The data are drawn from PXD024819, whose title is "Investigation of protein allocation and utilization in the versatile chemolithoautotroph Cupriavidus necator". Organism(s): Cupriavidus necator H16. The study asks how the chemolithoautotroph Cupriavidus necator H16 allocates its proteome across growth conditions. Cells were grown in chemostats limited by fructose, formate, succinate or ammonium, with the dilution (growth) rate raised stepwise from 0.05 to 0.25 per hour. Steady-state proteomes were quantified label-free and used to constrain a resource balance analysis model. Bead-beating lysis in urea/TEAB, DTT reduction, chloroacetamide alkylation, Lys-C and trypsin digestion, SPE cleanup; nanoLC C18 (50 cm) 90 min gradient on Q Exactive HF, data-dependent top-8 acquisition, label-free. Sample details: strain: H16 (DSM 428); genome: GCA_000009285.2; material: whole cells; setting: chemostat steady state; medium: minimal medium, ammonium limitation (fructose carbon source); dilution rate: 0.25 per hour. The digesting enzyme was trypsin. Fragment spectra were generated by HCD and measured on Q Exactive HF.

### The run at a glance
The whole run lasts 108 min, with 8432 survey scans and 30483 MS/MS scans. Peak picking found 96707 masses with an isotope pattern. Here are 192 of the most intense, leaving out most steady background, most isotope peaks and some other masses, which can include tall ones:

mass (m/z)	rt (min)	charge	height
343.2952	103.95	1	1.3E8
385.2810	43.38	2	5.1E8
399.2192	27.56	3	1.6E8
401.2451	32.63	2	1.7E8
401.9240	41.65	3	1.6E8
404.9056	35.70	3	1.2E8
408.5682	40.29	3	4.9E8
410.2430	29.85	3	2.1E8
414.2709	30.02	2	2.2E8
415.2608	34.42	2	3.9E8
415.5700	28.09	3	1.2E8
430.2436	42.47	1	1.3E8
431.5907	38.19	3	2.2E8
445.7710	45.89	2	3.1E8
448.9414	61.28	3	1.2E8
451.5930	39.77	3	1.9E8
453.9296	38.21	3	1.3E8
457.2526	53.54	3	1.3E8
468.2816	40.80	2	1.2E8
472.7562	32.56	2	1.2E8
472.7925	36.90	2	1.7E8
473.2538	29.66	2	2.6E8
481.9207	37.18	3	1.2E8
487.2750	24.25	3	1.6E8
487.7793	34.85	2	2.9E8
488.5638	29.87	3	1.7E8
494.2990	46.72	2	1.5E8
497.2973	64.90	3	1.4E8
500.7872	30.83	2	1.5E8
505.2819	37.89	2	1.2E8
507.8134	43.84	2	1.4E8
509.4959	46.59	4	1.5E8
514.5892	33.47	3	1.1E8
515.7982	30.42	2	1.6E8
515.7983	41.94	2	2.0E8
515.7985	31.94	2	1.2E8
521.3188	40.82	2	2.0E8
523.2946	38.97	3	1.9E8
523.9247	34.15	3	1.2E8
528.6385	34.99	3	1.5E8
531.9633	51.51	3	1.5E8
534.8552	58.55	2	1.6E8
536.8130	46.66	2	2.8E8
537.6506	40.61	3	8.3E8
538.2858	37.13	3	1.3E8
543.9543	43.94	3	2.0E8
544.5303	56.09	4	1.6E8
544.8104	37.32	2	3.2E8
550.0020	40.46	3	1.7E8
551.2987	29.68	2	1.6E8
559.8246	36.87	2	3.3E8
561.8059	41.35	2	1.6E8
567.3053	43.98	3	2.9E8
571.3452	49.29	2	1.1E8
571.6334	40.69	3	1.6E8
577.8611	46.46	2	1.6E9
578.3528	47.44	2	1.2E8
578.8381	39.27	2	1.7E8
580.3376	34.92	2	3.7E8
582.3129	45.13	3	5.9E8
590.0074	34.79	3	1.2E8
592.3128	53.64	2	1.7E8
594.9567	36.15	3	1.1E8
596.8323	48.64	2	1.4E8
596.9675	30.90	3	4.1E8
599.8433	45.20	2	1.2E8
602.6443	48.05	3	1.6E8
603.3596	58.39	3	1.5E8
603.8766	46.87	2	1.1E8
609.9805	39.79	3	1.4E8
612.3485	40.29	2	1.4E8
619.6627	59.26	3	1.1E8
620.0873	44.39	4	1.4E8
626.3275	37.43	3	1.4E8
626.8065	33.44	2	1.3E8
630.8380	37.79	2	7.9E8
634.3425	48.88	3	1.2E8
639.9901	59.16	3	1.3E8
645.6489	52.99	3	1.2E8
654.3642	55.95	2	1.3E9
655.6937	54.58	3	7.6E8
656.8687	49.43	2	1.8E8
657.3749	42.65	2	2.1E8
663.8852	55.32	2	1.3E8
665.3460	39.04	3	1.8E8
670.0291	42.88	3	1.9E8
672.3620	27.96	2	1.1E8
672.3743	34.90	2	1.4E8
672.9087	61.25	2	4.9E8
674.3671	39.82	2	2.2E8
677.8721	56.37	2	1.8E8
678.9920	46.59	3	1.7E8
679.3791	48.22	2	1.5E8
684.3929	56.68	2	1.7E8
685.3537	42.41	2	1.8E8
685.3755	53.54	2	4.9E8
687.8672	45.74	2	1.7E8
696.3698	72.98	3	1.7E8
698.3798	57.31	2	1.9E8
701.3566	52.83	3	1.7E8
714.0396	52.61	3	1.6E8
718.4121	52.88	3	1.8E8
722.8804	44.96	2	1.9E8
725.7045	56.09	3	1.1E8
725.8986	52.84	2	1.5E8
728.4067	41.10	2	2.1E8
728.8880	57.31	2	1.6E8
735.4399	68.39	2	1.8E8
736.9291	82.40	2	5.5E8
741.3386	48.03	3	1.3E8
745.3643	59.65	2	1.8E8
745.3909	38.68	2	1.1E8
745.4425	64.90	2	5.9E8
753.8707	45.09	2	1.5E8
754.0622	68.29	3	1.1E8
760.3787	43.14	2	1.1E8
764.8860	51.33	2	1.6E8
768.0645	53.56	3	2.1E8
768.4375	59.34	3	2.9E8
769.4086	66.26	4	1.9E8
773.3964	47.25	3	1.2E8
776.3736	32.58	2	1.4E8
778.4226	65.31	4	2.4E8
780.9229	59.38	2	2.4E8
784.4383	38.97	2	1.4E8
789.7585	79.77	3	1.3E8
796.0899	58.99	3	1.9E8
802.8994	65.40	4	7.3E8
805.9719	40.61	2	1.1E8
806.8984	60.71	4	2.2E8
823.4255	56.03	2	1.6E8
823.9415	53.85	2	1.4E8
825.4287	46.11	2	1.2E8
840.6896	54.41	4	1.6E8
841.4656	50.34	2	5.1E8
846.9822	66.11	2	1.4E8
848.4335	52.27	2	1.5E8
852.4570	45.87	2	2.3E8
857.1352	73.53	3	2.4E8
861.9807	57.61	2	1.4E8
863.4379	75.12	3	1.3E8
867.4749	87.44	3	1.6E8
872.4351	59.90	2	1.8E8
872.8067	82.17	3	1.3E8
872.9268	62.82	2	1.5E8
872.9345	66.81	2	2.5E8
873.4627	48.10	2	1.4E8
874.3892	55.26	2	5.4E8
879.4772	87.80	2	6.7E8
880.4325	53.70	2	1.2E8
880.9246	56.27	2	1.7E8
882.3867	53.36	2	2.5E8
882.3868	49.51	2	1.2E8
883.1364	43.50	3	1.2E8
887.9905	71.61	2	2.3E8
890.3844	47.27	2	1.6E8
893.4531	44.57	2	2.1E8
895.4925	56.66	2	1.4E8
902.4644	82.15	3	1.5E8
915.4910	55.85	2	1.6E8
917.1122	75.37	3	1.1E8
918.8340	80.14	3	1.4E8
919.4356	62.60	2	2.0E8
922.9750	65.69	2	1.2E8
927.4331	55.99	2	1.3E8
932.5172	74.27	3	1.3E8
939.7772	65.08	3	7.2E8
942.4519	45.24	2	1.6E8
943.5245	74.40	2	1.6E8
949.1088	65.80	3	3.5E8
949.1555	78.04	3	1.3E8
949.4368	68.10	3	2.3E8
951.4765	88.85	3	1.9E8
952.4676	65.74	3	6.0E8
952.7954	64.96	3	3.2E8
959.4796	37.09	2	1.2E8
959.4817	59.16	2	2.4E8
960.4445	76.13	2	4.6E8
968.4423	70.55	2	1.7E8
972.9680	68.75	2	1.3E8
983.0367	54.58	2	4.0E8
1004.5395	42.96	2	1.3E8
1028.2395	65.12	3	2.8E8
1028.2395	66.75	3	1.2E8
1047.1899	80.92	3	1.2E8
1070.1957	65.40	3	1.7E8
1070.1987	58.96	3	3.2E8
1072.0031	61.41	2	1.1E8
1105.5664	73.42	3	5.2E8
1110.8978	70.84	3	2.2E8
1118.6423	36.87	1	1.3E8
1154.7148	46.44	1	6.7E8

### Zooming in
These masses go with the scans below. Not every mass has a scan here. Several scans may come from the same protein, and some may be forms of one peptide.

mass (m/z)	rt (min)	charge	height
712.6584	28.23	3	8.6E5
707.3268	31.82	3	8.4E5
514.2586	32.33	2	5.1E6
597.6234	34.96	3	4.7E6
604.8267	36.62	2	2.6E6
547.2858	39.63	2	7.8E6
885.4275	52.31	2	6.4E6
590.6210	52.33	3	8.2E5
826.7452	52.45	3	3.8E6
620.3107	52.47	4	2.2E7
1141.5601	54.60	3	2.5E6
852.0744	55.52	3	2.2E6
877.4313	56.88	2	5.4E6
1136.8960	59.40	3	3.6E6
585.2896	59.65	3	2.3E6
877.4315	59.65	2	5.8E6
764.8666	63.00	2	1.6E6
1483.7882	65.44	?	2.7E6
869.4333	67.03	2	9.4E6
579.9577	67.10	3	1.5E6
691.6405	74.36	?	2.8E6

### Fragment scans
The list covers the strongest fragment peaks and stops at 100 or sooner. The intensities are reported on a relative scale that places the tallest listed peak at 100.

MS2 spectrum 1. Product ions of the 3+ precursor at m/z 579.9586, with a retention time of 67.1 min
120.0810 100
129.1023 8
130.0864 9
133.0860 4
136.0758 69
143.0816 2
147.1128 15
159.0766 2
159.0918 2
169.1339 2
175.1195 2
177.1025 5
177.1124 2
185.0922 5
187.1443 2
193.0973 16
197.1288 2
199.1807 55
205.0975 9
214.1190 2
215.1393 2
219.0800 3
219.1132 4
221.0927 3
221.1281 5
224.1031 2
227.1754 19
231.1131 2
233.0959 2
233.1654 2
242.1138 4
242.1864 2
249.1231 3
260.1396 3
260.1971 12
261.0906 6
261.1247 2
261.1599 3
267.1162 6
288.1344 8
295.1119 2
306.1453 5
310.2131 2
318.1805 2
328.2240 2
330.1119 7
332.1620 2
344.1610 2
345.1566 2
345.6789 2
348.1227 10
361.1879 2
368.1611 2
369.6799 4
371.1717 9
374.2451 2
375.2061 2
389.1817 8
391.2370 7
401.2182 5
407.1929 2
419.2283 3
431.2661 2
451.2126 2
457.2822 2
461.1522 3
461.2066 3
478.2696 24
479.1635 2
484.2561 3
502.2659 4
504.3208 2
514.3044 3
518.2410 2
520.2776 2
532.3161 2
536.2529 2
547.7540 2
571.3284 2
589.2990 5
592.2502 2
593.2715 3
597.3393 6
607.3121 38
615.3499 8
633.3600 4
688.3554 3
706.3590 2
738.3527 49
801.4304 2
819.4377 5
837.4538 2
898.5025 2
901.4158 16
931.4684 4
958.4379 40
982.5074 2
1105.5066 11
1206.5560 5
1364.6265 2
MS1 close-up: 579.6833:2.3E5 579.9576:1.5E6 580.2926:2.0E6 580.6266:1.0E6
First choice: LIFGTTFGYMESMLK
Assignment confidence: near certain
Fragment ions: y1 147.1128, y2 260.1971, y3 391.2370, y4 478.2696, y5 607.3121, y6 738.3527, y6(2+) 369.6799, y7 901.4158, y7(2+) 451.2126, y8 958.4379, y9 1105.5066, y10 1206.5560, y12 1364.6265, b2 227.1754, b3 374.2451, b4 431.2661, b5 532.3161, b6 633.3600, b8 837.4538, y1-18 129.1023, y1-17 130.0864, y2-18 242.1864, y5-18 589.2990, b5-18 514.3044, b6-18 615.3499, b8-18 819.4377, b9-18 982.5074, a2 199.1807, a5 504.3208, internal GT 159.0766, internal FG-28 177.1025, internal GY-28 193.0973, internal FG 205.0975, internal SM 219.0800, internal GY 221.0927, internal TF-28 221.1281, internal TF-18 231.1131, internal ME-28 233.0959, internal IF-28 233.1654, internal TF 249.1231, internal ME 261.0906, internal IF 261.1599, internal YM-28 267.1162, internal FGT-18 288.1344, internal YM 295.1119, internal FGT 306.1453, internal IFG 318.1805, internal MES-18 330.1119, internal SML 332.1620, internal MES 348.1227, internal FGY 368.1611, internal FGTT 407.1929, internal IFGT 419.2283, internal ESML 461.2066, internal MESM 479.1635, imm F 120.0810, imm Y 136.0758

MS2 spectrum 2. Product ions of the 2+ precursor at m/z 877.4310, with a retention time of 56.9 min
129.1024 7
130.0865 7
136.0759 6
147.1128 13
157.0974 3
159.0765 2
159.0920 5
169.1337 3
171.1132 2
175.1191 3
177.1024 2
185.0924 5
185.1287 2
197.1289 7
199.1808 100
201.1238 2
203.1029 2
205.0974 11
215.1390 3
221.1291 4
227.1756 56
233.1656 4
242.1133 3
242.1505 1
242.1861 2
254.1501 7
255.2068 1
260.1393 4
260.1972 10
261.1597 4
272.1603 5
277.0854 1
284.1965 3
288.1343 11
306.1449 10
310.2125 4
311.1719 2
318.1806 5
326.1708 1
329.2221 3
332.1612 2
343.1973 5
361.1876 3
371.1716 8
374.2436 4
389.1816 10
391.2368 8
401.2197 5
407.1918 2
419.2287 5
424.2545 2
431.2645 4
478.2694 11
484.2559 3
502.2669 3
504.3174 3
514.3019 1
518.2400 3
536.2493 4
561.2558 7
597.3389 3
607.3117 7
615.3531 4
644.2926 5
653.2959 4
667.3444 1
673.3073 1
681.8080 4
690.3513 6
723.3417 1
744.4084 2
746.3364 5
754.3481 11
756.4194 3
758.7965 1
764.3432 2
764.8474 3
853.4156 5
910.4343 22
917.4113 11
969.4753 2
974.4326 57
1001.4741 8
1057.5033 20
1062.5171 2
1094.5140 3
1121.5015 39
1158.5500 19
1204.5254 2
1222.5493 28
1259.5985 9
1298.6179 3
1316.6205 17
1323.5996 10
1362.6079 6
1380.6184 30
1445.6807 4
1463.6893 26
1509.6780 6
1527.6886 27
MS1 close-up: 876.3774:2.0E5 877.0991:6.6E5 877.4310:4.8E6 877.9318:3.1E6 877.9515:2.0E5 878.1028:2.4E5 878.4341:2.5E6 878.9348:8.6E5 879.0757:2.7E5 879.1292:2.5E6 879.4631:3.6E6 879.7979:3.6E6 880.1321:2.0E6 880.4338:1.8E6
Relative to scan 1, the neutral mass is about 15.99 Da heavier. Shared peaks include scan 1's b2, b3, b4, y1, y2, y3, y4 and y5. Moved by the same mass: scan 1's y6 to 754.3481, y7 to 917.4113, y8 to 974.4326, y9 to 1121.5015, y10 to 1222.5493.
First choice: LIFGTTFGYM(ox)ESMLK
Assignment confidence: near certain
Fragment ions: y1 147.1128, y2 260.1972, y3 391.2368, y4 478.2694, y5 607.3117, y6 754.3481, y7 917.4113, y8 974.4326, y9 1121.5015, y9(2+) 561.2558, y10 1222.5493, y11 1323.5996, y12 1380.6184, y13 1527.6886, y13(2+) 764.3432, b2 227.1756, b3 374.2436, b4 431.2645, y1-18 129.1024, y1-17 130.0865, y2-18 242.1861, y6-64 690.3513, y7-64 853.4156, y8-64 910.4343, y9-64 1057.5033, y10-64 1158.5500, y11-64 1259.5985, y11-18(2+) 653.2959, y12-64 1316.6205, y12-18 1362.6079, y12-18(2+) 681.8080, y13-64 1463.6893, y13-18 1509.6780, b5-18 514.3019, b6-18 615.3531, a2 199.1808, internal GT 159.0765, internal FG-28 177.1024, internal TT-18 185.0924, internal TT 203.1029, internal FG 205.0974, internal IF-28 233.1656, internal IF 261.1597, internal M(ox)E 277.0854, internal FGT-18 288.1343, internal FGT 306.1449, internal IFG 318.1806, internal SML 332.1612, internal FGTT 407.1918, internal IFGT 419.2287, imm Y 136.0759, y13(2+) isotope 764.8474

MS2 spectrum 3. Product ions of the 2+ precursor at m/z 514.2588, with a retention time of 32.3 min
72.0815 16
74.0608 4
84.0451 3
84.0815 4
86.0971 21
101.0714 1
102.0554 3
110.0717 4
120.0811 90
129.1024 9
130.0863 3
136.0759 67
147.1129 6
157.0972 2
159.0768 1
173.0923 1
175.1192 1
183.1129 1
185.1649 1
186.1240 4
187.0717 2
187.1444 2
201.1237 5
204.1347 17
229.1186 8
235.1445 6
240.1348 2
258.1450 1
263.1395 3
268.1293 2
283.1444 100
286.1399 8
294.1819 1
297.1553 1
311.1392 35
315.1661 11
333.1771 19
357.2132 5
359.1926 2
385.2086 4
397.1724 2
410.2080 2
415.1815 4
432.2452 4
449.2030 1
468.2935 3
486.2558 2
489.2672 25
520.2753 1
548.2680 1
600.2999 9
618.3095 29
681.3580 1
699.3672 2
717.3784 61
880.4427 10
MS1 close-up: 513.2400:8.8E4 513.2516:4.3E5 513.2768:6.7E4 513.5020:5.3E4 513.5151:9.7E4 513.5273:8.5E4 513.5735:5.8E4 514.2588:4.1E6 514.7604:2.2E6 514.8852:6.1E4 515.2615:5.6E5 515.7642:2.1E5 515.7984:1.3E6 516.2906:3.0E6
First choice: FYVEGVEGK
Assignment confidence: near certain
Fragment ions: y1 147.1129, y2 204.1347, y3 333.1771, y4 432.2452, y5 489.2672, y6 618.3095, y7 717.3784, y7(2+) 359.1926, y8 880.4427, b2 311.1392, b3 410.2080, y1-18 129.1024, y1-17 130.0863, y2-18 186.1240, y3-18 315.1661, y6-18 600.2999, y7-18 699.3672, a2 283.1444, internal GV 157.0972, internal EG-28 159.0768, internal EG 187.0717, internal VE-28 201.1237, internal VE 229.1186, internal YV-28 235.1445, internal YV 263.1395, internal VEG-18 268.1293, internal VEG 286.1399, internal VEGV 385.2086, internal EGVE 415.1815, internal YVEG 449.2030, imm V 72.0815, imm E-18 84.0451, imm K-17 84.0815, imm E 102.0554, imm F 120.0811, imm Y 136.0759

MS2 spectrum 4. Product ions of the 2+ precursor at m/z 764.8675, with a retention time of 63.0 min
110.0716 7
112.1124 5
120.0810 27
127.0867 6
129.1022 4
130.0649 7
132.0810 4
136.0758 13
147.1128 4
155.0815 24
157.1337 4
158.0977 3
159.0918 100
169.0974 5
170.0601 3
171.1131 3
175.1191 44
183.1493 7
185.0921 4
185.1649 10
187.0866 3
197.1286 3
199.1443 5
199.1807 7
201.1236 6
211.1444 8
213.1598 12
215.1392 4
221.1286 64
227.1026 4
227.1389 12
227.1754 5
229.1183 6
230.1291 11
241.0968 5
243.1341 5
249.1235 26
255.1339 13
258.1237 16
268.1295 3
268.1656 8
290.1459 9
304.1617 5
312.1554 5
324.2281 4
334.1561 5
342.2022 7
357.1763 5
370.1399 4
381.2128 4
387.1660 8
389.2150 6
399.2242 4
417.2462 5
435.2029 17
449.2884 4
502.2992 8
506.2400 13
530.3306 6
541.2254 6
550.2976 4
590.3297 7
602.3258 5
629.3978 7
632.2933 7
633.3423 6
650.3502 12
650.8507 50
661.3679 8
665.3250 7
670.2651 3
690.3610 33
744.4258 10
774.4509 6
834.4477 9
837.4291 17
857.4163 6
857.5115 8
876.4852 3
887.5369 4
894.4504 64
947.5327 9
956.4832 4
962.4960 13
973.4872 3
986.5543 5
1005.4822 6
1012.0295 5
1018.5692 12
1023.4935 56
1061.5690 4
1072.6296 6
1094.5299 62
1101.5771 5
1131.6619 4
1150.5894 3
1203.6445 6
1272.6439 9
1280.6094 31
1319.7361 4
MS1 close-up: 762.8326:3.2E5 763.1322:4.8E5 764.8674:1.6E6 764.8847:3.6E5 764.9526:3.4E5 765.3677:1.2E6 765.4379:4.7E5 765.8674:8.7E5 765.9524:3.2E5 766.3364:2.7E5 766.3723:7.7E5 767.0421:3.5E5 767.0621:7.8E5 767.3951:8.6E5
First choice: TFWAEGFGMLVDR
Assignment confidence: near certain
Fragment ions: y1 175.1191, y2 290.1459, y3 389.2150, y4 502.2992, y5 633.3423, y6 690.3610, y7 837.4291, y8 894.4504, y9 1023.4935, y10 1094.5299, y11 1280.6094, b2 249.1235, b3 435.2029, b4 506.2400, y9-18 1005.4822, y11-17(2+) 632.2933, a2 221.1286, internal LV-28 185.1649, internal LV 213.1598, internal WA-28 230.1291, internal WA 258.1237, internal FW 334.1561, internal WAE 387.1660, imm F 120.0810, imm W 159.0918

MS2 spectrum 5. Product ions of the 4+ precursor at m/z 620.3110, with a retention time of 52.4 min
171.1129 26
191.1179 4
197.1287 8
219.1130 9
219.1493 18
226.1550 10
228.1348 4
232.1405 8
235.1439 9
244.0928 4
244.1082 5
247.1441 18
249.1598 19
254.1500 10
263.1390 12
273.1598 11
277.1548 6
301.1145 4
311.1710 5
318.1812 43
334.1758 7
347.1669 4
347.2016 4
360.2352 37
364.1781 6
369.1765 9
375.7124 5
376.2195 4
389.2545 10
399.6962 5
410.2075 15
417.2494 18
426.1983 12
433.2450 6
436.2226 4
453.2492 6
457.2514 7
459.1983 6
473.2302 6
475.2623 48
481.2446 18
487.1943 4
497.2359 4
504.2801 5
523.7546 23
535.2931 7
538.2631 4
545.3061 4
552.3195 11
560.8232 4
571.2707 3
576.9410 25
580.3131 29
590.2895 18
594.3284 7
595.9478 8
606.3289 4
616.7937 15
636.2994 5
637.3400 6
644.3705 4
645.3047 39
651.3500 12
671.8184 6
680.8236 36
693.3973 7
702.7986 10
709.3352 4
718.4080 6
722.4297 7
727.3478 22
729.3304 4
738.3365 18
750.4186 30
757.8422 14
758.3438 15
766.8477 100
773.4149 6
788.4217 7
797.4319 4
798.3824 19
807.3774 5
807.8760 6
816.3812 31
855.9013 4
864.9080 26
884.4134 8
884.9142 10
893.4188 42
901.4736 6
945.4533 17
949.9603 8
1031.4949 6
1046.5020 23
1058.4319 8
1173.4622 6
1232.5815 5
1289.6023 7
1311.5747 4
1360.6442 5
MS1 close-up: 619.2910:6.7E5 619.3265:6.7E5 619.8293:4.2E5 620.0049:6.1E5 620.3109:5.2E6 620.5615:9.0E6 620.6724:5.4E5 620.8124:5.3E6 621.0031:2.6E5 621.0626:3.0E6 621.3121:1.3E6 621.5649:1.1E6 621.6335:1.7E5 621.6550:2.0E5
First choice: VAFVYIGPVGDAGWTFAHDN(deam)GRK
Assignment confidence: near certain
Fragment ions: y3 360.2352, y4 475.2623, y5 590.2895, y6 727.3478, y6(2+) 364.1781, y7 798.3824, y7(2+) 399.6962, y8 945.4533, y8(2+) 473.2302, y9 1046.5020, y9(2+) 523.7546, y10 1232.5815, y10(2+) 616.7937, y11 1289.6023, y11(2+) 645.3047, y12 1360.6442, y12(2+) 680.8236, y13(2+) 738.3365, y14(2+) 766.8477, y15(2+) 816.3812, y16(2+) 864.9080, y16(3+) 576.9410, y17(2+) 893.4188, y17(3+) 595.9478, y18(2+) 949.9603, y19(2+) 1031.4949, b2 171.1129, b3 318.1812, b4 417.2494, b5 580.3131, b6 693.3973, b7 750.4186, y4-18 457.2514, y6-18 709.3352, y11-18(2+) 636.2994, y12-18(2+) 671.8184, y13-18(2+) 729.3304, y14-18(2+) 757.8422, y15-18(2+) 807.3774, y15-17(2+) 807.8760, y16-18(2+) 855.9013, y17-18(2+) 884.4134, a4 389.2545, a5 552.3195, internal AF-28 191.1179, internal PV 197.1287, internal AF 219.1130, internal FV-28 219.1493, internal VY-28 235.1439, internal GDA 244.0928, internal GW 244.1082, internal FV 247.1441, internal YI-28 249.1598, internal GPV 254.1500, internal VY 263.1390, internal YI 277.1548, internal GDAG 301.1145, internal GPVG 311.1710, internal YIG 334.1758, internal PVGD 369.1765, internal FVY 410.2075, internal VYIG 433.2450, internal AFVY 481.2446, internal PVGDAG 497.2359, y14-18(2+) isotope 758.3438, y17-18(2+) isotope 884.9142

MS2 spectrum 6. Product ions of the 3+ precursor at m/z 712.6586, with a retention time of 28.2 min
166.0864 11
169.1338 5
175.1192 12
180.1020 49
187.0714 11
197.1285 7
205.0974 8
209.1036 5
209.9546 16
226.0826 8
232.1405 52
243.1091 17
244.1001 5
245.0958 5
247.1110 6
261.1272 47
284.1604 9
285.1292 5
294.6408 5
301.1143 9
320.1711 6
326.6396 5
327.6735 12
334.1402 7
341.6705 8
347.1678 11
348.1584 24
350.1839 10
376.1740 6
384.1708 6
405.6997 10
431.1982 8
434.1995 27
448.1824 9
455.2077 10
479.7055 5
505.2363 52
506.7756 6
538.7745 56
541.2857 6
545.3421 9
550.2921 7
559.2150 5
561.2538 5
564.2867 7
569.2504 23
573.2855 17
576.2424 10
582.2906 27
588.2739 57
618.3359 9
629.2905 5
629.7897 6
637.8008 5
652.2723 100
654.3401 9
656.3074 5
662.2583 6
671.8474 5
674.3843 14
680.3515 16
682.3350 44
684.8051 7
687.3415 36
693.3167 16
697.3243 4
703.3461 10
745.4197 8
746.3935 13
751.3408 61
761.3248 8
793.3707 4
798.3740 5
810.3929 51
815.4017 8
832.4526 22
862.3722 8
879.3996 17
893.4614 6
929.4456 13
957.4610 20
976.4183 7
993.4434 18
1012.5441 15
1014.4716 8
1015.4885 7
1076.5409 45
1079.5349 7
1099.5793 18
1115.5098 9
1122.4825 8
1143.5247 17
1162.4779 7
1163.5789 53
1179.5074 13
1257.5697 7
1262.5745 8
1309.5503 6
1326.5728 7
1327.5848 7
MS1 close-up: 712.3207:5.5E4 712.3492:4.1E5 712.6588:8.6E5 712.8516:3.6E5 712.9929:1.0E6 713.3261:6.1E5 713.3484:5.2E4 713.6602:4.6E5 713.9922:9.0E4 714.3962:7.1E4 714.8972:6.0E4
First choice: VM(ox)HANIQFGENQVM(ox)ASDGR
Assignment confidence: near certain
Fragment ions: y1 175.1192, y2 232.1405, y3 347.1678, y4 434.1995, y5 505.2363, y6 652.2723, y6(2+) 326.6396, y7 751.3408, y7(2+) 376.1740, y8 879.3996, y9 993.4434, y10 1122.4825, y11 1179.5074, y12 1326.5728, b2 247.1110, b3 384.1708, b4 455.2077, b5 569.2504, b5(2+) 285.1292, b6 682.3350, b6(2+) 341.6705, b7 810.3929, b7(2+) 405.6997, b8 957.4610, b10 1143.5247, b11 1257.5697, b11(2+) 629.2905, b12(2+) 693.3167, y6-64 588.2739, y6-64(2+) 294.6408, y7-64 687.3415, y8-64 815.4017, y8-17 862.3722, y8-18(2+) 431.1982, y9-64 929.4456, y9-17 976.4183, y11-64 1115.5098, y11-17 1162.4779, y12-64 1262.5745, y12-17 1309.5503, b3-64 320.1711, b6-64 618.3359, b7-64 746.3935, b7-17 793.3707, b8-64 893.4614, b10-64 1079.5349, b12-17(2+) 684.8051, a6 654.3401, internal GE 187.0714, internal FG 205.0974, internal HA 209.1036, internal NQ 243.1091, internal GEN 301.1143, internal FGE 334.1402, internal FGEN 448.1824, b11(2+) isotope 629.7897, y12 isotope 1327.5848
Looks chimeric with: LM(ox)SPM(ox)SAEATVVR (2+, m/z 712.35): b2 261.1272, b3 348.1584, y5 545.3421, y6 674.3843, y7 745.4197, y8 832.4526, y10 1076.5409, y11 1163.5789

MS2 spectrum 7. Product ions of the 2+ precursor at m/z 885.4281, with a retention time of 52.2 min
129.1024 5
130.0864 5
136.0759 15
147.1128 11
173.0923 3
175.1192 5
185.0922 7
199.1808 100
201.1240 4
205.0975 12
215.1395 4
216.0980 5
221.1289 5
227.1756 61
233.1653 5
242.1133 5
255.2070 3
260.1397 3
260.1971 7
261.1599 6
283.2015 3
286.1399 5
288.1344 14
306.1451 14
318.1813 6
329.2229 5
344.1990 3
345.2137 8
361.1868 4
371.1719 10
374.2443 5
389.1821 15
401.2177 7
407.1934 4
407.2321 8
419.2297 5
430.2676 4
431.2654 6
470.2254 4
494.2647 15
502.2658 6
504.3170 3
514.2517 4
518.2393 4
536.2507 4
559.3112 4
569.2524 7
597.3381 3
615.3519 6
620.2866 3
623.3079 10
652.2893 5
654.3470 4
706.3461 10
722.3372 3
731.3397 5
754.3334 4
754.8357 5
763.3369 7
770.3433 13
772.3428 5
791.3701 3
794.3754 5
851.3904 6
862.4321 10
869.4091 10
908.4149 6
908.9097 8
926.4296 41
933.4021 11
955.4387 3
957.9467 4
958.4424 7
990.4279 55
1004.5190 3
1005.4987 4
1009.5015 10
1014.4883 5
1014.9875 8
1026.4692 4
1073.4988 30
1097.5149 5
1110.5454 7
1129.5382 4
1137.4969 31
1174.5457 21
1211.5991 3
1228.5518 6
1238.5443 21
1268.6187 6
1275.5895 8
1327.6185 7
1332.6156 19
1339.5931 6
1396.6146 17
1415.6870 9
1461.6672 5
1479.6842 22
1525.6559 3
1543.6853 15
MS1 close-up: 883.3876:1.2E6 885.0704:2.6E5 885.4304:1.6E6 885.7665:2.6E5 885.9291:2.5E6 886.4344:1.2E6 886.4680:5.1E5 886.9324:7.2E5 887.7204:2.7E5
Against scan 2, the neutral mass is about 15.99 Da heavier. Shared peaks include that scan's b2, b3, b4, y1 and y2. Shifted by that mass: scan 2's y3 to 407.2321, y4 to 494.2647, y5 to 623.3079, y6 to 770.3433, y7 to 933.4021.
First choice: LIFGTTFGYM(ox)ESM(ox)LK
Assignment confidence: near certain
Fragment ions: y1 147.1128, y2 260.1971, y3 407.2321, y4 494.2647, y5 623.3079, y6 770.3433, y7 933.4021, y8 990.4279, y9 1137.4969, y9(2+) 569.2524, y10 1238.5443, y11 1339.5931, y12 1396.6146, y13 1543.6853, y13(2+) 772.3428, b2 227.1756, b3 374.2443, b4 431.2654, y1-18 129.1024, y1-17 130.0864, y4-64 430.2676, y5-64 559.3112, y6-64 706.3461, y7-64 869.4091, y8-64 926.4296, y9-64 1073.4988, y10-64 1174.5457, y11-64 1275.5895, y12-64 1332.6156, y13-64 1479.6842, y13-18(2+) 763.3369, b6-18 615.3519, b10-18 1129.5382, a2 199.1808, internal FG 205.0975, internal IF-28 233.1653, internal IF 261.1599, internal FGT-18 288.1344, internal FGT 306.1451, internal IFG 318.1813, internal FGTT 407.1934, internal IFGT 419.2297, imm Y 136.0759

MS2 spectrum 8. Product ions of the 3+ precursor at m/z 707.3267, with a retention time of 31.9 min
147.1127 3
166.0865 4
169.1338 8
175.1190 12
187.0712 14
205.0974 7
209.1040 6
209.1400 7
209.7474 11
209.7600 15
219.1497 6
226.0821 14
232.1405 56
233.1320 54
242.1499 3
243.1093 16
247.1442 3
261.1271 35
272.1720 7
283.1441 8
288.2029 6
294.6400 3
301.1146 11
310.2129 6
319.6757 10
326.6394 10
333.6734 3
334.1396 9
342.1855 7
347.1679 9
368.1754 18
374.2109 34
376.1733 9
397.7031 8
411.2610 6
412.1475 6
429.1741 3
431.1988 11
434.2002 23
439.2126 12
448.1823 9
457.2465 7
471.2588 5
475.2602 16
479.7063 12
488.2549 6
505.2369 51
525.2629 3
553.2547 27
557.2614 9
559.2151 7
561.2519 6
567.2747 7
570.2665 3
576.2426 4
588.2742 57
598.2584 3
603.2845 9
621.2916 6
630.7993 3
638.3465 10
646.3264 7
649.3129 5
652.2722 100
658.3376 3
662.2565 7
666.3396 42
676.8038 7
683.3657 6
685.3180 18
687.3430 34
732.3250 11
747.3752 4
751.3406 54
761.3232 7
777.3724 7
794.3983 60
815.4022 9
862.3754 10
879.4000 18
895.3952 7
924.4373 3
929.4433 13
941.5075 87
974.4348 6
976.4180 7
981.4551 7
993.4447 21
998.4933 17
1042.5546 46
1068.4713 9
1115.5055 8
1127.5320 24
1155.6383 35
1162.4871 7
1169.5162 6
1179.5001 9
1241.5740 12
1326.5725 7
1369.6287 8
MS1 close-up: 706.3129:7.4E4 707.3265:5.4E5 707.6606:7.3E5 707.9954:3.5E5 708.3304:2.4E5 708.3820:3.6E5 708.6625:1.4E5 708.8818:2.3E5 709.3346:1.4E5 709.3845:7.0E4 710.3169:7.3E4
Relative to scan 6, this peptide measures about 16.00 Da lighter. The peaks in common include scan 6's y6, y6(2+), y7, y7(2+), y8, y9, y11 and y12. Shifted by that mass, divided by the ion's charge: scan 6's b3 to 368.1754, b4 to 439.2126, b5 to 553.2547, b6 to 666.3396, b6(2+) to 333.6734.
First choice: VMHANIQFGENQVM(ox)ASDGR
Assignment confidence: near certain
Fragment ions: y1 175.1190, y2 232.1405, y3 347.1679, y4 434.2002, y5 505.2369, y6 652.2722, y6(2+) 326.6394, y7 751.3406, y7(2+) 376.1733, y8 879.4000, y9 993.4447, y11 1179.5001, y12 1326.5725, b3 368.1754, b4 439.2126, b5 553.2547, b6 666.3396, b6(2+) 333.6734, b7 794.3983, b7(2+) 397.7031, b9 998.4933, b10 1127.5320, b11 1241.5740, b11(2+) 621.2916, b12 1369.6287, b12(2+) 685.3180, y6-64 588.2742, y6-64(2+) 294.6400, y7-64 687.3430, y8-64 815.4022, y8-17 862.3754, y8-18(2+) 431.1988, y9-64 929.4433, y9-17 976.4180, y11-64 1115.5055, y11-17 1162.4871, b6-17 649.3129, b7-17 777.3724, b8-17 924.4373, b9-17 981.4551, b12-17(2+) 676.8038, a5 525.2629, a6 638.3465, internal GE 187.0712, internal FG 205.0974, internal HA 209.1040, internal IQ 242.1499, internal NQ 243.1093, internal GEN 301.1146, internal FGE 334.1396, internal GENQ 429.1741, internal FGEN 448.1823

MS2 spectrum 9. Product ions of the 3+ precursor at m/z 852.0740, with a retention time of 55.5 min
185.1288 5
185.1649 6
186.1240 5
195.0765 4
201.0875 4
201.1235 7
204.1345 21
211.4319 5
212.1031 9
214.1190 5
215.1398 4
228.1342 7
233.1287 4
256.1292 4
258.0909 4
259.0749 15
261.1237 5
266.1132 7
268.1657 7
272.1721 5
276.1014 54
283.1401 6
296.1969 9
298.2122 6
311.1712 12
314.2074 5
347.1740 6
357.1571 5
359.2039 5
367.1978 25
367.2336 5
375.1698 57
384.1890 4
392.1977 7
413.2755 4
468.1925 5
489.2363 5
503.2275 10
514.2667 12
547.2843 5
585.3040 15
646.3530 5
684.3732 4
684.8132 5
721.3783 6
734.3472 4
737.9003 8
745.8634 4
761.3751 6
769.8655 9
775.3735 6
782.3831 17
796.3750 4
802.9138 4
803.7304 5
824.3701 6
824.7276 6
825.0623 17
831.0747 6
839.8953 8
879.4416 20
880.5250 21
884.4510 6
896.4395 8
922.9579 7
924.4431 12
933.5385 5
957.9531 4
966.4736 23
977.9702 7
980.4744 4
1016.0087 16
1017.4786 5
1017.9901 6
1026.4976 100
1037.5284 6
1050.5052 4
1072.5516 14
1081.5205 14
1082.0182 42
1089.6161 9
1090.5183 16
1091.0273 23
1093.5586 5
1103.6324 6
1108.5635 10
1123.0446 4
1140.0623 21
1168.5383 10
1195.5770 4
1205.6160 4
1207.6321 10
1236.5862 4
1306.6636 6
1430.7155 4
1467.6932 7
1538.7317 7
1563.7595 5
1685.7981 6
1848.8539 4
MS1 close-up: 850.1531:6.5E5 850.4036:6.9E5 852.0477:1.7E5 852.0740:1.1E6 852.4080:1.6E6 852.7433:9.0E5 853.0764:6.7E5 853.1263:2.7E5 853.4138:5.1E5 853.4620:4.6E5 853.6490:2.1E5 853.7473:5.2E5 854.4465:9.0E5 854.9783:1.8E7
First choice: M(ox)QVQPYLDFGGRFDEAVAFYGK
Assignment confidence: near certain
Fragment ions: y2 204.1345, y3 367.1978, y4 514.2667, y5 585.3040, y6 684.3732, y8 884.4510, y14 1563.7595, y14(2+) 782.3831, y15(2+) 839.8953, y16(2+) 896.4395, y17(2+) 977.9702, y18(2+) 1026.4976, y19(2+) 1090.5183, y20(2+) 1140.0623, b2 276.1014, b3 375.1698, b4 503.2275, y2-18 186.1240, y18-17(2+) 1017.9901, y19-18(2+) 1081.5205, y19-17(2+) 1082.0182, y21-17(2+) 1195.5770, b2-64 212.1031, b2-18 258.0909, b2-17 259.0749, b3-64 311.1712, b3-18 357.1571, b13-17(2+) 769.8655, a3 347.1740, internal EA 201.0875, internal QV 228.1342, internal PY-28 233.1287, internal PY 261.1237, internal PYLD 489.2363, y19(2+) isotope 1091.0273

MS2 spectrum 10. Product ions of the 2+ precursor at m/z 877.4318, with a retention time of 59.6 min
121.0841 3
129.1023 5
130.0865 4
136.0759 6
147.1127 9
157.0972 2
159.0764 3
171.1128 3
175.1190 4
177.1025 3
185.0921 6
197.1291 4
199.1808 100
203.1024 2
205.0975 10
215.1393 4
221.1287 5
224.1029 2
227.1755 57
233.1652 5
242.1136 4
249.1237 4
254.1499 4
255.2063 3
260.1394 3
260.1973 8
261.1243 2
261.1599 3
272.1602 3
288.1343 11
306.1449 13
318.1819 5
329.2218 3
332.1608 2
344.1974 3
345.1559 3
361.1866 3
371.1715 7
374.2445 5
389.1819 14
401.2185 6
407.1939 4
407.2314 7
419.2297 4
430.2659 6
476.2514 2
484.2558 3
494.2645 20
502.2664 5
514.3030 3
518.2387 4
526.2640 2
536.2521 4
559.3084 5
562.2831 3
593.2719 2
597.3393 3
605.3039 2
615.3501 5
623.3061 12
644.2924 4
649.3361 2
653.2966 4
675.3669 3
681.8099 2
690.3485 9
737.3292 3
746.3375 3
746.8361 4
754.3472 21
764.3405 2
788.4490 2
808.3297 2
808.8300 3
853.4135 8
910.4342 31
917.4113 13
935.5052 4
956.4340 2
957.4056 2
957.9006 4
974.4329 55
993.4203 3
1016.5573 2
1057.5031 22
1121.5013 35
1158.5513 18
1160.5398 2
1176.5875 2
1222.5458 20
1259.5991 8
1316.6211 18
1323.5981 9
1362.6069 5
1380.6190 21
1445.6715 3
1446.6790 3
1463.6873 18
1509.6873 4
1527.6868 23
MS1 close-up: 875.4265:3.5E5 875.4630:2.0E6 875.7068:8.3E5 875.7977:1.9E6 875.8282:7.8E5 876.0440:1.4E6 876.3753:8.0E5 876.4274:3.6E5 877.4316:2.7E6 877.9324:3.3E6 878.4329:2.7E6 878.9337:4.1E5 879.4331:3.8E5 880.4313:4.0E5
The same precursor as scan 2, but 3 min later. A modification may sit on another residue here, which would move the fragments between the two sites. Recurring here: that scan's y7, y8, y9, y10, y11, y12, y13 and y13(2+).
First choice: LIFGTTFGYMESM(ox)LK
Assignment confidence: near certain
Fragment ions: y1 147.1127, y2 260.1973, y3 407.2314, y4 494.2645, y5 623.3061, y6 754.3472, y7 917.4113, y8 974.4329, y9 1121.5013, y10 1222.5458, y11 1323.5981, y12 1380.6190, y13 1527.6868, y13(2+) 764.3405, b2 227.1755, b3 374.2445, y1-18 129.1023, y1-17 130.0865, y4-64 430.2659, y4-18 476.2514, y5-64 559.3084, y6-64 690.3485, y7-64 853.4135, y8-64 910.4342, y8-17 957.4056, y9-64 1057.5031, y10-64 1158.5513, y11-64 1259.5991, y11-18(2+) 653.2966, y12-64 1316.6211, y12-18 1362.6069, y12-18(2+) 681.8099, y13-64 1463.6873, y13-18 1509.6873, b5-18 514.3030, b6-18 615.3501, a2 199.1808, internal GT 159.0764, internal FG-28 177.1025, internal TT-18 185.0921, internal TT 203.1024, internal FG 205.0975, internal TF-28 221.1287, internal IF-28 233.1652, internal TF 249.1237, internal IF 261.1599, internal FGT-18 288.1343, internal FGT 306.1449, internal IFG 318.1819, internal FGTT 407.1939, internal IFGT 419.2297, imm Y 136.0759

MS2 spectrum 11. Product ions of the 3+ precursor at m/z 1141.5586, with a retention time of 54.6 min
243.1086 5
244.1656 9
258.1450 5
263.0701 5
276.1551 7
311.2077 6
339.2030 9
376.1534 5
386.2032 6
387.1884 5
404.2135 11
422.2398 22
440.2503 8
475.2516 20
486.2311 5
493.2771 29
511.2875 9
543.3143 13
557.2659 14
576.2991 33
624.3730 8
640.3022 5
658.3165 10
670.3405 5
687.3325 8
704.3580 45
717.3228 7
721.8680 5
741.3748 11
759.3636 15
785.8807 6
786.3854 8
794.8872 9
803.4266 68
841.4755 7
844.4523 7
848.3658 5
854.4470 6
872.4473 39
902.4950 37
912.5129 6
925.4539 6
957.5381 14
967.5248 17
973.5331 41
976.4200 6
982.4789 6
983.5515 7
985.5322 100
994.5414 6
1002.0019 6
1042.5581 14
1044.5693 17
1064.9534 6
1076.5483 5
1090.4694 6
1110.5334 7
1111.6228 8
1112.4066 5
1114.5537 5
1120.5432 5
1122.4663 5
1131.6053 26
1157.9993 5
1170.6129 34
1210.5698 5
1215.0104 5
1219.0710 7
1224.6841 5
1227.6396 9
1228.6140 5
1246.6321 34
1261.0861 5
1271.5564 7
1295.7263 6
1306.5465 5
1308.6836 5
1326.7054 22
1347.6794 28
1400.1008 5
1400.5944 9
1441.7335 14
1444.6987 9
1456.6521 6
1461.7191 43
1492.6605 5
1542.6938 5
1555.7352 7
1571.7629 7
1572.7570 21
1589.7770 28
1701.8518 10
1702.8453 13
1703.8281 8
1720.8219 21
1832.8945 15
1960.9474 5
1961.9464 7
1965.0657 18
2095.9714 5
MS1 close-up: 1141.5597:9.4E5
First choice: EREAATTLIGQGVDM(ox)LMQNTDSAAVVQTAQEK as its M+1 isotope
Assignment confidence: near certain
Fragment ions: y2 276.1551, y3 404.2135, y4 475.2516, y5 576.2991, y6 704.3580, y7 803.4266, y8 902.4950, y9 973.5331, y10 1044.5693, y11 1131.6053, y12 1246.6321, y13 1347.6794, y14 1461.7191, y15 1589.7770, y16 1720.8219, y19 2095.9714, y23(2+) 1219.0710, b4 486.2311, b5 557.2659, b6 658.3165, b7 759.3636, b8 872.4473, b9 985.5322, b10 1042.5581, b11 1170.6129, b12 1227.6396, b13 1326.7054, b14 1441.7335, b15(2+) 794.8872, b16 1701.8518, b17 1832.8945, b18 1960.9474, y2-18 258.1450, y3-18 386.2032, y3-17 387.1884, y6-17 687.3325, y12-18 1228.6140, y14-17 1444.6987, y15-17 1572.7570, b6-18 640.3022, b9-18 967.5248, b13-18 1308.6836, b15-18(2+) 785.8807, a8 844.4523, a9 957.5381, internal QN 243.1086, internal DM(ox) 263.0701, internal DM(ox)L 376.1534, b15-18(2+) isotope 786.3854, b16 isotope 1702.8453, b18 isotope 1961.9464

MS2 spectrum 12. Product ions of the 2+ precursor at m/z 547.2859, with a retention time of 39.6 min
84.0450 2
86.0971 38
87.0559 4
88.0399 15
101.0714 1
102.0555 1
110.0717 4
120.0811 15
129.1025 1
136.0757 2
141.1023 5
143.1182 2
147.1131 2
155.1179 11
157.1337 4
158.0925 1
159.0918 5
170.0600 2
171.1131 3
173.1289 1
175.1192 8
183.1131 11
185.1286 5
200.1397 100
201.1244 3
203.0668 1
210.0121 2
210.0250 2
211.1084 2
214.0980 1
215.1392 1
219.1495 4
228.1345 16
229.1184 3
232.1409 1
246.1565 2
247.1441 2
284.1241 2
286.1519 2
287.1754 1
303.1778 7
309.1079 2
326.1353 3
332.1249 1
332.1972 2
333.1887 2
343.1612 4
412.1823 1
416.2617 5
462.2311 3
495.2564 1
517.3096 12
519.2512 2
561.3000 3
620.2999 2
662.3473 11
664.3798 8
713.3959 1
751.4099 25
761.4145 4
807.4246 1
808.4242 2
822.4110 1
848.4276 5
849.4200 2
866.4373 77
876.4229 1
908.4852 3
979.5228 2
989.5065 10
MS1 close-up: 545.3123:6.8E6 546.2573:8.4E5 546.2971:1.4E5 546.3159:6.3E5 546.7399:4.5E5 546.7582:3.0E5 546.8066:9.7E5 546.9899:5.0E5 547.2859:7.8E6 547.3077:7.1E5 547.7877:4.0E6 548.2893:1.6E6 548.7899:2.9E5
First choice: NIDSFTLGAR
Assignment confidence: near certain
Fragment ions: y1 175.1192, y2 246.1565, y3 303.1778, y4 416.2617, y5 517.3096, y6 664.3798, y7 751.4099, y8 866.4373, y9 979.5228, b2 228.1345, b3 343.1612, y1-17 158.0925, y3-17 286.1519, b2-17 211.1084, b3-17 326.1353, b4-18 412.1823, a1 87.0559, a2 200.1397, internal LG-28 143.1182, internal LG 171.1131, internal ID-28 201.1244, internal DS 203.0668, internal TL 215.1392, internal ID 229.1184, imm L/I 86.0971, imm D 88.0399, imm F 120.0811
Looks chimeric with: LAFVTVSAER (2+, m/z 546.81): b2 185.1286, b3 332.1972, y4 462.2311, y5 561.3000, y6 662.3473, y7 761.4145, y8 908.4852

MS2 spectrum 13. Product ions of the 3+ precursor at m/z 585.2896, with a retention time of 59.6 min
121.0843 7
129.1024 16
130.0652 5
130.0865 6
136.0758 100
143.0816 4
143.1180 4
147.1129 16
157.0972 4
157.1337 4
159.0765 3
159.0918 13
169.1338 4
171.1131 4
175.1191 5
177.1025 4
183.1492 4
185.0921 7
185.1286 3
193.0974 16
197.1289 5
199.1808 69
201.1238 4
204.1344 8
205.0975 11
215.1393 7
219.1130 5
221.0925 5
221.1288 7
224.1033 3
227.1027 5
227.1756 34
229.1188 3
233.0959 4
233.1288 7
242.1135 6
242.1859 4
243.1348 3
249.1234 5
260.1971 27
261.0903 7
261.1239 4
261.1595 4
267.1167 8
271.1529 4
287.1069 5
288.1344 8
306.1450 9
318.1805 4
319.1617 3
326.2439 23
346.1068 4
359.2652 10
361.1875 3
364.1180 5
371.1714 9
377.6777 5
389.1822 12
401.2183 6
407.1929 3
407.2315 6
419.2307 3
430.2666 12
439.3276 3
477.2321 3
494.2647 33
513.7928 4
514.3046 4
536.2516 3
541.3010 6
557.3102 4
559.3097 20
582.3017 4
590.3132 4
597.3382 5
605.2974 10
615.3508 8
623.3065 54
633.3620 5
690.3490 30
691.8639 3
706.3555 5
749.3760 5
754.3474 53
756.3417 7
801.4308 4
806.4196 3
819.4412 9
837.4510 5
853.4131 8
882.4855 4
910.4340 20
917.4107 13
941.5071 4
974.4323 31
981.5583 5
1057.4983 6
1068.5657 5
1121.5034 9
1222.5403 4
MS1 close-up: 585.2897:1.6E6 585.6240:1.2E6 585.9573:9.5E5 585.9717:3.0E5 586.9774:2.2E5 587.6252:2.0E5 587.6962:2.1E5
The same neutral mass as scan 2, at another charge, but 3 min later. A modification may sit on another residue here, which would move the fragments between the two sites. Shared peaks include scan 2's b2, y1, y2, y6, y7, y8, y9 and y10.
First choice: LIFGTTFGYMESM(ox)LK
Assignment confidence: near certain
Fragment ions: y1 147.1129, y2 260.1971, y3 407.2315, y4 494.2647, y5 623.3065, y6 754.3474, y6(2+) 377.6777, y7 917.4107, y8 974.4323, y9 1121.5034, y10 1222.5403, b2 227.1756, b6 633.3620, b8 837.4510, y1-18 129.1024, y1-17 130.0865, y2-18 242.1859, y4-64 430.2666, y5-64 559.3097, y5-18 605.2974, y6-64 690.3490, y7-64 853.4131, y8-64 910.4340, y9-64 1057.4983, b5-18 514.3046, b6-18 615.3508, b8-18 819.4412, a2 199.1808, internal GT 159.0765, internal FG-28 177.1025, internal GY-28 193.0974, internal FG 205.0975, internal GY 221.0925, internal TF-28 221.1288, internal ME-28 233.0959, internal TF 249.1234, internal ME 261.0903, internal IF 261.1595, internal FGT-18 288.1344, internal FGT 306.1450, internal IFG 318.1805, internal ESM(ox)-18 346.1068, internal ESM(ox) 364.1180, internal FGTT 407.1929, internal IFGT 419.2307, imm Y 136.0758

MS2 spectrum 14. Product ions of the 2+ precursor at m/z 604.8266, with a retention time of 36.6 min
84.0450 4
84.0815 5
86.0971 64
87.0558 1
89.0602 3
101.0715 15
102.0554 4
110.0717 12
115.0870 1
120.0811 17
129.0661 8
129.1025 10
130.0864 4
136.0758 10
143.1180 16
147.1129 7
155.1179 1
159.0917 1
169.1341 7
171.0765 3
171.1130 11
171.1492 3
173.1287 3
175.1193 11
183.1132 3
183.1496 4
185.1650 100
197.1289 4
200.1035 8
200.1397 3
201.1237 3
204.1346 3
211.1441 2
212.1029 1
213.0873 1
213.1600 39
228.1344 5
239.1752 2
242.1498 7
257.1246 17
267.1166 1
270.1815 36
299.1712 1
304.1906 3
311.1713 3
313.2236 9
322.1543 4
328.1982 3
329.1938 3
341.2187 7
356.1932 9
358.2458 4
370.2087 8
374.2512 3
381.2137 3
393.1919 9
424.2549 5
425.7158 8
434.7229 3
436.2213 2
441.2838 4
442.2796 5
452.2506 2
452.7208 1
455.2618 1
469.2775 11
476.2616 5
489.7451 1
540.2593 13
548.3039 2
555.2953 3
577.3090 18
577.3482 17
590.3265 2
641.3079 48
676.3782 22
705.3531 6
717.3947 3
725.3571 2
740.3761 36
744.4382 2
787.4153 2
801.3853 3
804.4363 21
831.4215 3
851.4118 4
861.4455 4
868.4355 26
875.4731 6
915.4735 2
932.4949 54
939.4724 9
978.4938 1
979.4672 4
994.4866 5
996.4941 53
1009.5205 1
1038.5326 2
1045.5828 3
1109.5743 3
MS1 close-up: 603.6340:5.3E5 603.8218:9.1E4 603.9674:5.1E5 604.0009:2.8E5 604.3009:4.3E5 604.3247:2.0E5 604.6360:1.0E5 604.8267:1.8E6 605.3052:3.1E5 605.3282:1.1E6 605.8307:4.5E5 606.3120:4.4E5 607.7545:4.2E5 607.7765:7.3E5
First choice: VLGAQVTFAM(ox)R
Assignment confidence: near certain
Fragment ions: y1 175.1193, y2 322.1543, y3 393.1919, y4 540.2593, y5 641.3079, y6 740.3761, y7 868.4355, y7(2+) 434.7229, y8 939.4724, y9 996.4941, y10 1109.5743, y10(2+) 555.2953, b2 213.1600, b3 270.1815, b4 341.2187, b5 469.2775, y3-64 329.1938, y4-64 476.2616, y5-64 577.3090, y6-64 676.3782, y7-64 804.4363, y7-17 851.4118, y7-18(2+) 425.7158, y8-64 875.4731, y9-64 932.4949, y9-17 979.4672, y9-18(2+) 489.7451, y10-64 1045.5828, b5-17 452.2506, a2 185.1650, a4 313.2236, a5 441.2838, internal GA 129.0661, internal LG-28 143.1180, internal LG 171.1130, internal VT-28 173.1287, internal VT-18 183.1132, internal AQ 200.1035, internal QV-28 200.1397, internal VT 201.1237, internal QV 228.1344, internal LGA 242.1498, internal GAQ 257.1246, internal AQV 299.1712, internal GAQV 356.1932, internal LGAQ 370.2087, imm Q-17 84.0450, imm L/I 86.0971, imm Q 101.0715, imm F 120.0811

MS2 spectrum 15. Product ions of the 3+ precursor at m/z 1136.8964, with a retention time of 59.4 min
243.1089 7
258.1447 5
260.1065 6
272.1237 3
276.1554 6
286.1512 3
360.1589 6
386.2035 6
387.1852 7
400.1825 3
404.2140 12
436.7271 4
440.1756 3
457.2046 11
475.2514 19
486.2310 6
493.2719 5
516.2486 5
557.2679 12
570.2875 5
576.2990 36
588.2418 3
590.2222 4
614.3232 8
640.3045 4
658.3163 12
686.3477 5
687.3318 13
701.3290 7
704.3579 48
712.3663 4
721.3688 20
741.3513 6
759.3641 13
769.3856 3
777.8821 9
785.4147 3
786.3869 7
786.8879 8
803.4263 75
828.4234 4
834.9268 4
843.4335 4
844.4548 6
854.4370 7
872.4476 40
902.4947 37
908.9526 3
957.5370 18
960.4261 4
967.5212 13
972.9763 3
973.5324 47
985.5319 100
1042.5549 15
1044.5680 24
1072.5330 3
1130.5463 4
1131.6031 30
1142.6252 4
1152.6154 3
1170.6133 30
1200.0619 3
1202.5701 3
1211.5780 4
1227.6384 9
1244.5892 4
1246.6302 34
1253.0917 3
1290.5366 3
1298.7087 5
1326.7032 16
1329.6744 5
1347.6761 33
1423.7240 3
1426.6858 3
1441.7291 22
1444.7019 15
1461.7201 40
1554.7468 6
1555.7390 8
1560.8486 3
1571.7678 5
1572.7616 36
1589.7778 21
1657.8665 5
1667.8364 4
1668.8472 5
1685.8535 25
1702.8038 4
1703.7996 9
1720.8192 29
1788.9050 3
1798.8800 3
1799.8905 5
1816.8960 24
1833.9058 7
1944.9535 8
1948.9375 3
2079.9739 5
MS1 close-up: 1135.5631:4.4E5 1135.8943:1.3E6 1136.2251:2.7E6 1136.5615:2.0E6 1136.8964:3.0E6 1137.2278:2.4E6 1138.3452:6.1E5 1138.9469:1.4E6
First choice: EREAATTLIGQGVDMLMQNTDSAAVVQTAQEK as its M+3 isotope
Assignment confidence: near certain
Fragment ions: y2 276.1554, y3 404.2140, y4 475.2514, y5 576.2990, y6 704.3579, y7 803.4263, y8 902.4947, y9 973.5324, y10 1044.5680, y11 1131.6031, y12 1246.6302, y13 1347.6761, y14 1461.7201, y15 1589.7778, y16 1720.8192, y17 1833.9058, y19 2079.9739, b2 286.1512, b4 486.2310, b5 557.2679, b6 658.3163, b7 759.3641, b8 872.4476, b8(2+) 436.7271, b9 985.5319, b9(2+) 493.2719, b10 1042.5549, b11 1170.6133, b12 1227.6384, b12(2+) 614.3232, b13 1326.7032, b14 1441.7291, b14(2+) 721.3688, b15 1572.7616, b15(2+) 786.8879, b16 1685.8535, b16(2+) 843.4335, b17 1816.8960, b17(2+) 908.9526, b18 1944.9535, b18(2+) 972.9763, y2-18 258.1447, y3-18 386.2035, y3-17 387.1852, y6-18 686.3477, y6-17 687.3318, y7-18 785.4147, y13-18 1329.6744, y14-17 1444.7019, y15-18 1571.7678, y16-18 1702.8038, y16-17 1703.7996, y23-17(2+) 1202.5701, b6-18 640.3045, b7-18 741.3513, b8-18 854.4370, b9-18 967.5212, b14-18 1423.7240, b14-18(2+) 712.3663, b15-18 1554.7468, b15-17 1555.7390, b15-18(2+) 777.8821, b16-18 1667.8364, b17-18 1798.8800, a8 844.4548, a9 957.5370, a11 1142.6252, a13 1298.7087, a16 1657.8665, a17 1788.9050, internal QN 243.1089, internal MQ 260.1065, internal EAA 272.1237, internal DML 360.1589, internal QGVD 400.1825, b16-18 isotope 1668.8472, b17-18 isotope 1799.8905

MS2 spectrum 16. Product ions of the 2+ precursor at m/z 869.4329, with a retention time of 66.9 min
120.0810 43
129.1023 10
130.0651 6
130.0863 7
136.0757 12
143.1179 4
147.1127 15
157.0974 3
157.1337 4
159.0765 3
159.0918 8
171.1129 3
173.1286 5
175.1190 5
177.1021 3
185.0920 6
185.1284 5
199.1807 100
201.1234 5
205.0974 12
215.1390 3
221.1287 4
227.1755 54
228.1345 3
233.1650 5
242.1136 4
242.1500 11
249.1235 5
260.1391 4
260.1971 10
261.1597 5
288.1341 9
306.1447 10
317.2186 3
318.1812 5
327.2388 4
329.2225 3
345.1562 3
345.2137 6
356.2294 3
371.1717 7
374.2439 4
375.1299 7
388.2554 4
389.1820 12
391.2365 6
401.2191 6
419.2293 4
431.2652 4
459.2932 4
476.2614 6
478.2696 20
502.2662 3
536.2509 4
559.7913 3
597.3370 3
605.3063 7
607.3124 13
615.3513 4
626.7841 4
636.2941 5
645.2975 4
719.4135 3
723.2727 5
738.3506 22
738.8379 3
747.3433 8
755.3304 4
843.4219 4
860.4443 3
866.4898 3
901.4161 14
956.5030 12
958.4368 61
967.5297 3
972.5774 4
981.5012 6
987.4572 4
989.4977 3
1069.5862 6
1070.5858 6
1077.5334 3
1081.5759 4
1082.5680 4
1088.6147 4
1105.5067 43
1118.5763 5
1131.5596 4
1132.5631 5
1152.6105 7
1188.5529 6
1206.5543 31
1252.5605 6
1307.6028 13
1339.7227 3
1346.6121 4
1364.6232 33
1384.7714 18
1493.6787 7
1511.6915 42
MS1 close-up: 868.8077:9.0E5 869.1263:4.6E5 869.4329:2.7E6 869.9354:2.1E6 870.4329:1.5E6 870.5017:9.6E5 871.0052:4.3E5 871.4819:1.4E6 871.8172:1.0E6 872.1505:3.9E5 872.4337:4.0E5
The same neutral mass as scan 1, in a different charge state and at about the same time. Shared peaks include that scan's y4, y5, y6, y7, y8, y9, y10 and y12.
First choice: LIFGTTFGYMESMLK
Assignment confidence: near certain
Fragment ions: y1 147.1127, y2 260.1971, y3 391.2365, y4 478.2696, y5 607.3124, y6 738.3506, y7 901.4161, y8 958.4368, y9 1105.5067, y10 1206.5543, y11 1307.6028, y12 1364.6232, y13 1511.6915, b2 227.1755, b3 374.2439, b4 431.2652, b10 1131.5596, y1-18 129.1023, y1-17 130.0863, y10-18 1188.5529, y11-18(2+) 645.2975, y12-18 1346.6121, y13-18 1493.6787, y13-18(2+) 747.3433, b3-18 356.2294, b6-18 615.3513, a2 199.1807, internal GT 159.0765, internal FG-28 177.1021, internal FG 205.0974, internal TF-28 221.1287, internal IF-28 233.1650, internal TF 249.1235, internal IF 261.1597, internal FGT-18 288.1341, internal FGT 306.1447, internal IFG 318.1812, internal IFGT 419.2293, imm F 120.0810, imm Y 136.0757, b10 isotope 1132.5631

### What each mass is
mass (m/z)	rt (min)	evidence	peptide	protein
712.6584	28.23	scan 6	VM(ox)HANIQFGENQVM(ox)ASDGR	VOC family protein (Q0K0P4)
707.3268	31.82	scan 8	VMHANIQFGENQVM(ox)ASDGR	VOC family protein (Q0K0P4)
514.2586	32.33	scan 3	FYVEGVEGK	ABC-type transporter, periplasmic component (Q0KD40)
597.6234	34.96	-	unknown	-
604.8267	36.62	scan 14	VLGAQVTFAM(ox)R	VOC family protein (Q0K0P4)
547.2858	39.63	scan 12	NIDSFTLGAR	ABC-type transporter, periplasmic component (Q0KD40)
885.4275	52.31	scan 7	LIFGTTFGYM(ox)ESM(ox)LK	ABC-type transporter, periplasmic component (Q0KD40)
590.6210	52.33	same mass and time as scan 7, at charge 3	LIFGTTFGYM(ox)ESM(ox)LK	ABC-type transporter, periplasmic component (Q0KD40)
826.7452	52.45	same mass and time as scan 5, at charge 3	VAFVYIGPVGDAGWTFAHDN(deam)GRK	ABC-type transporter, periplasmic component (Q0KD40)
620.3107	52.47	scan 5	VAFVYIGPVGDAGWTFAHDN(deam)GRK	ABC-type transporter, periplasmic component (Q0KD40)
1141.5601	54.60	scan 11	EREAATTLIGQGVDM(ox)LMQNTDSAAVVQTAQEK as its M+1 isotope	ABC-type transporter, periplasmic component (Q0KD40)
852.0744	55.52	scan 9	M(ox)QVQPYLDFGGRFDEAVAFYGK	VOC family protein (Q0K0P4)
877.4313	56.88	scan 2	LIFGTTFGYM(ox)ESMLK	ABC-type transporter, periplasmic component (Q0KD40)
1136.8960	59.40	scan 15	EREAATTLIGQGVDMLMQNTDSAAVVQTAQEK as its M+3 isotope	ABC-type transporter, periplasmic component (Q0KD40)
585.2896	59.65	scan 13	LIFGTTFGYMESM(ox)LK	ABC-type transporter, periplasmic component (Q0KD40)
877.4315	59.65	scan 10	LIFGTTFGYMESM(ox)LK	ABC-type transporter, periplasmic component (Q0KD40)
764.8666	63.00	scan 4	TFWAEGFGMLVDR	VOC family protein (Q0K0P4)
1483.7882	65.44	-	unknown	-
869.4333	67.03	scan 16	LIFGTTFGYMESMLK	ABC-type transporter, periplasmic component (Q0KD40)
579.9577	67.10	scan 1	LIFGTTFGYMESMLK	ABC-type transporter, periplasmic component (Q0KD40)
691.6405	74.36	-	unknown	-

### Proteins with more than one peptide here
- Scans 1, 2, 3, 5, 7, 10, 11, 12, 13, 15 and 16: 5 peptides of ABC-type transporter, periplasmic component (H16_A0935, Q0KD40). These scans cover residues 52-74, 113-127, 190-199, 221-252 and 370-378 of its 381 residues.
- Scans 4, 6, 8, 9 and 14: 4 peptides of VOC family protein (H16_B1645, Q0K0P4). These scans cover residues 1-33, 53-71 and 113-125 of its 136 residues.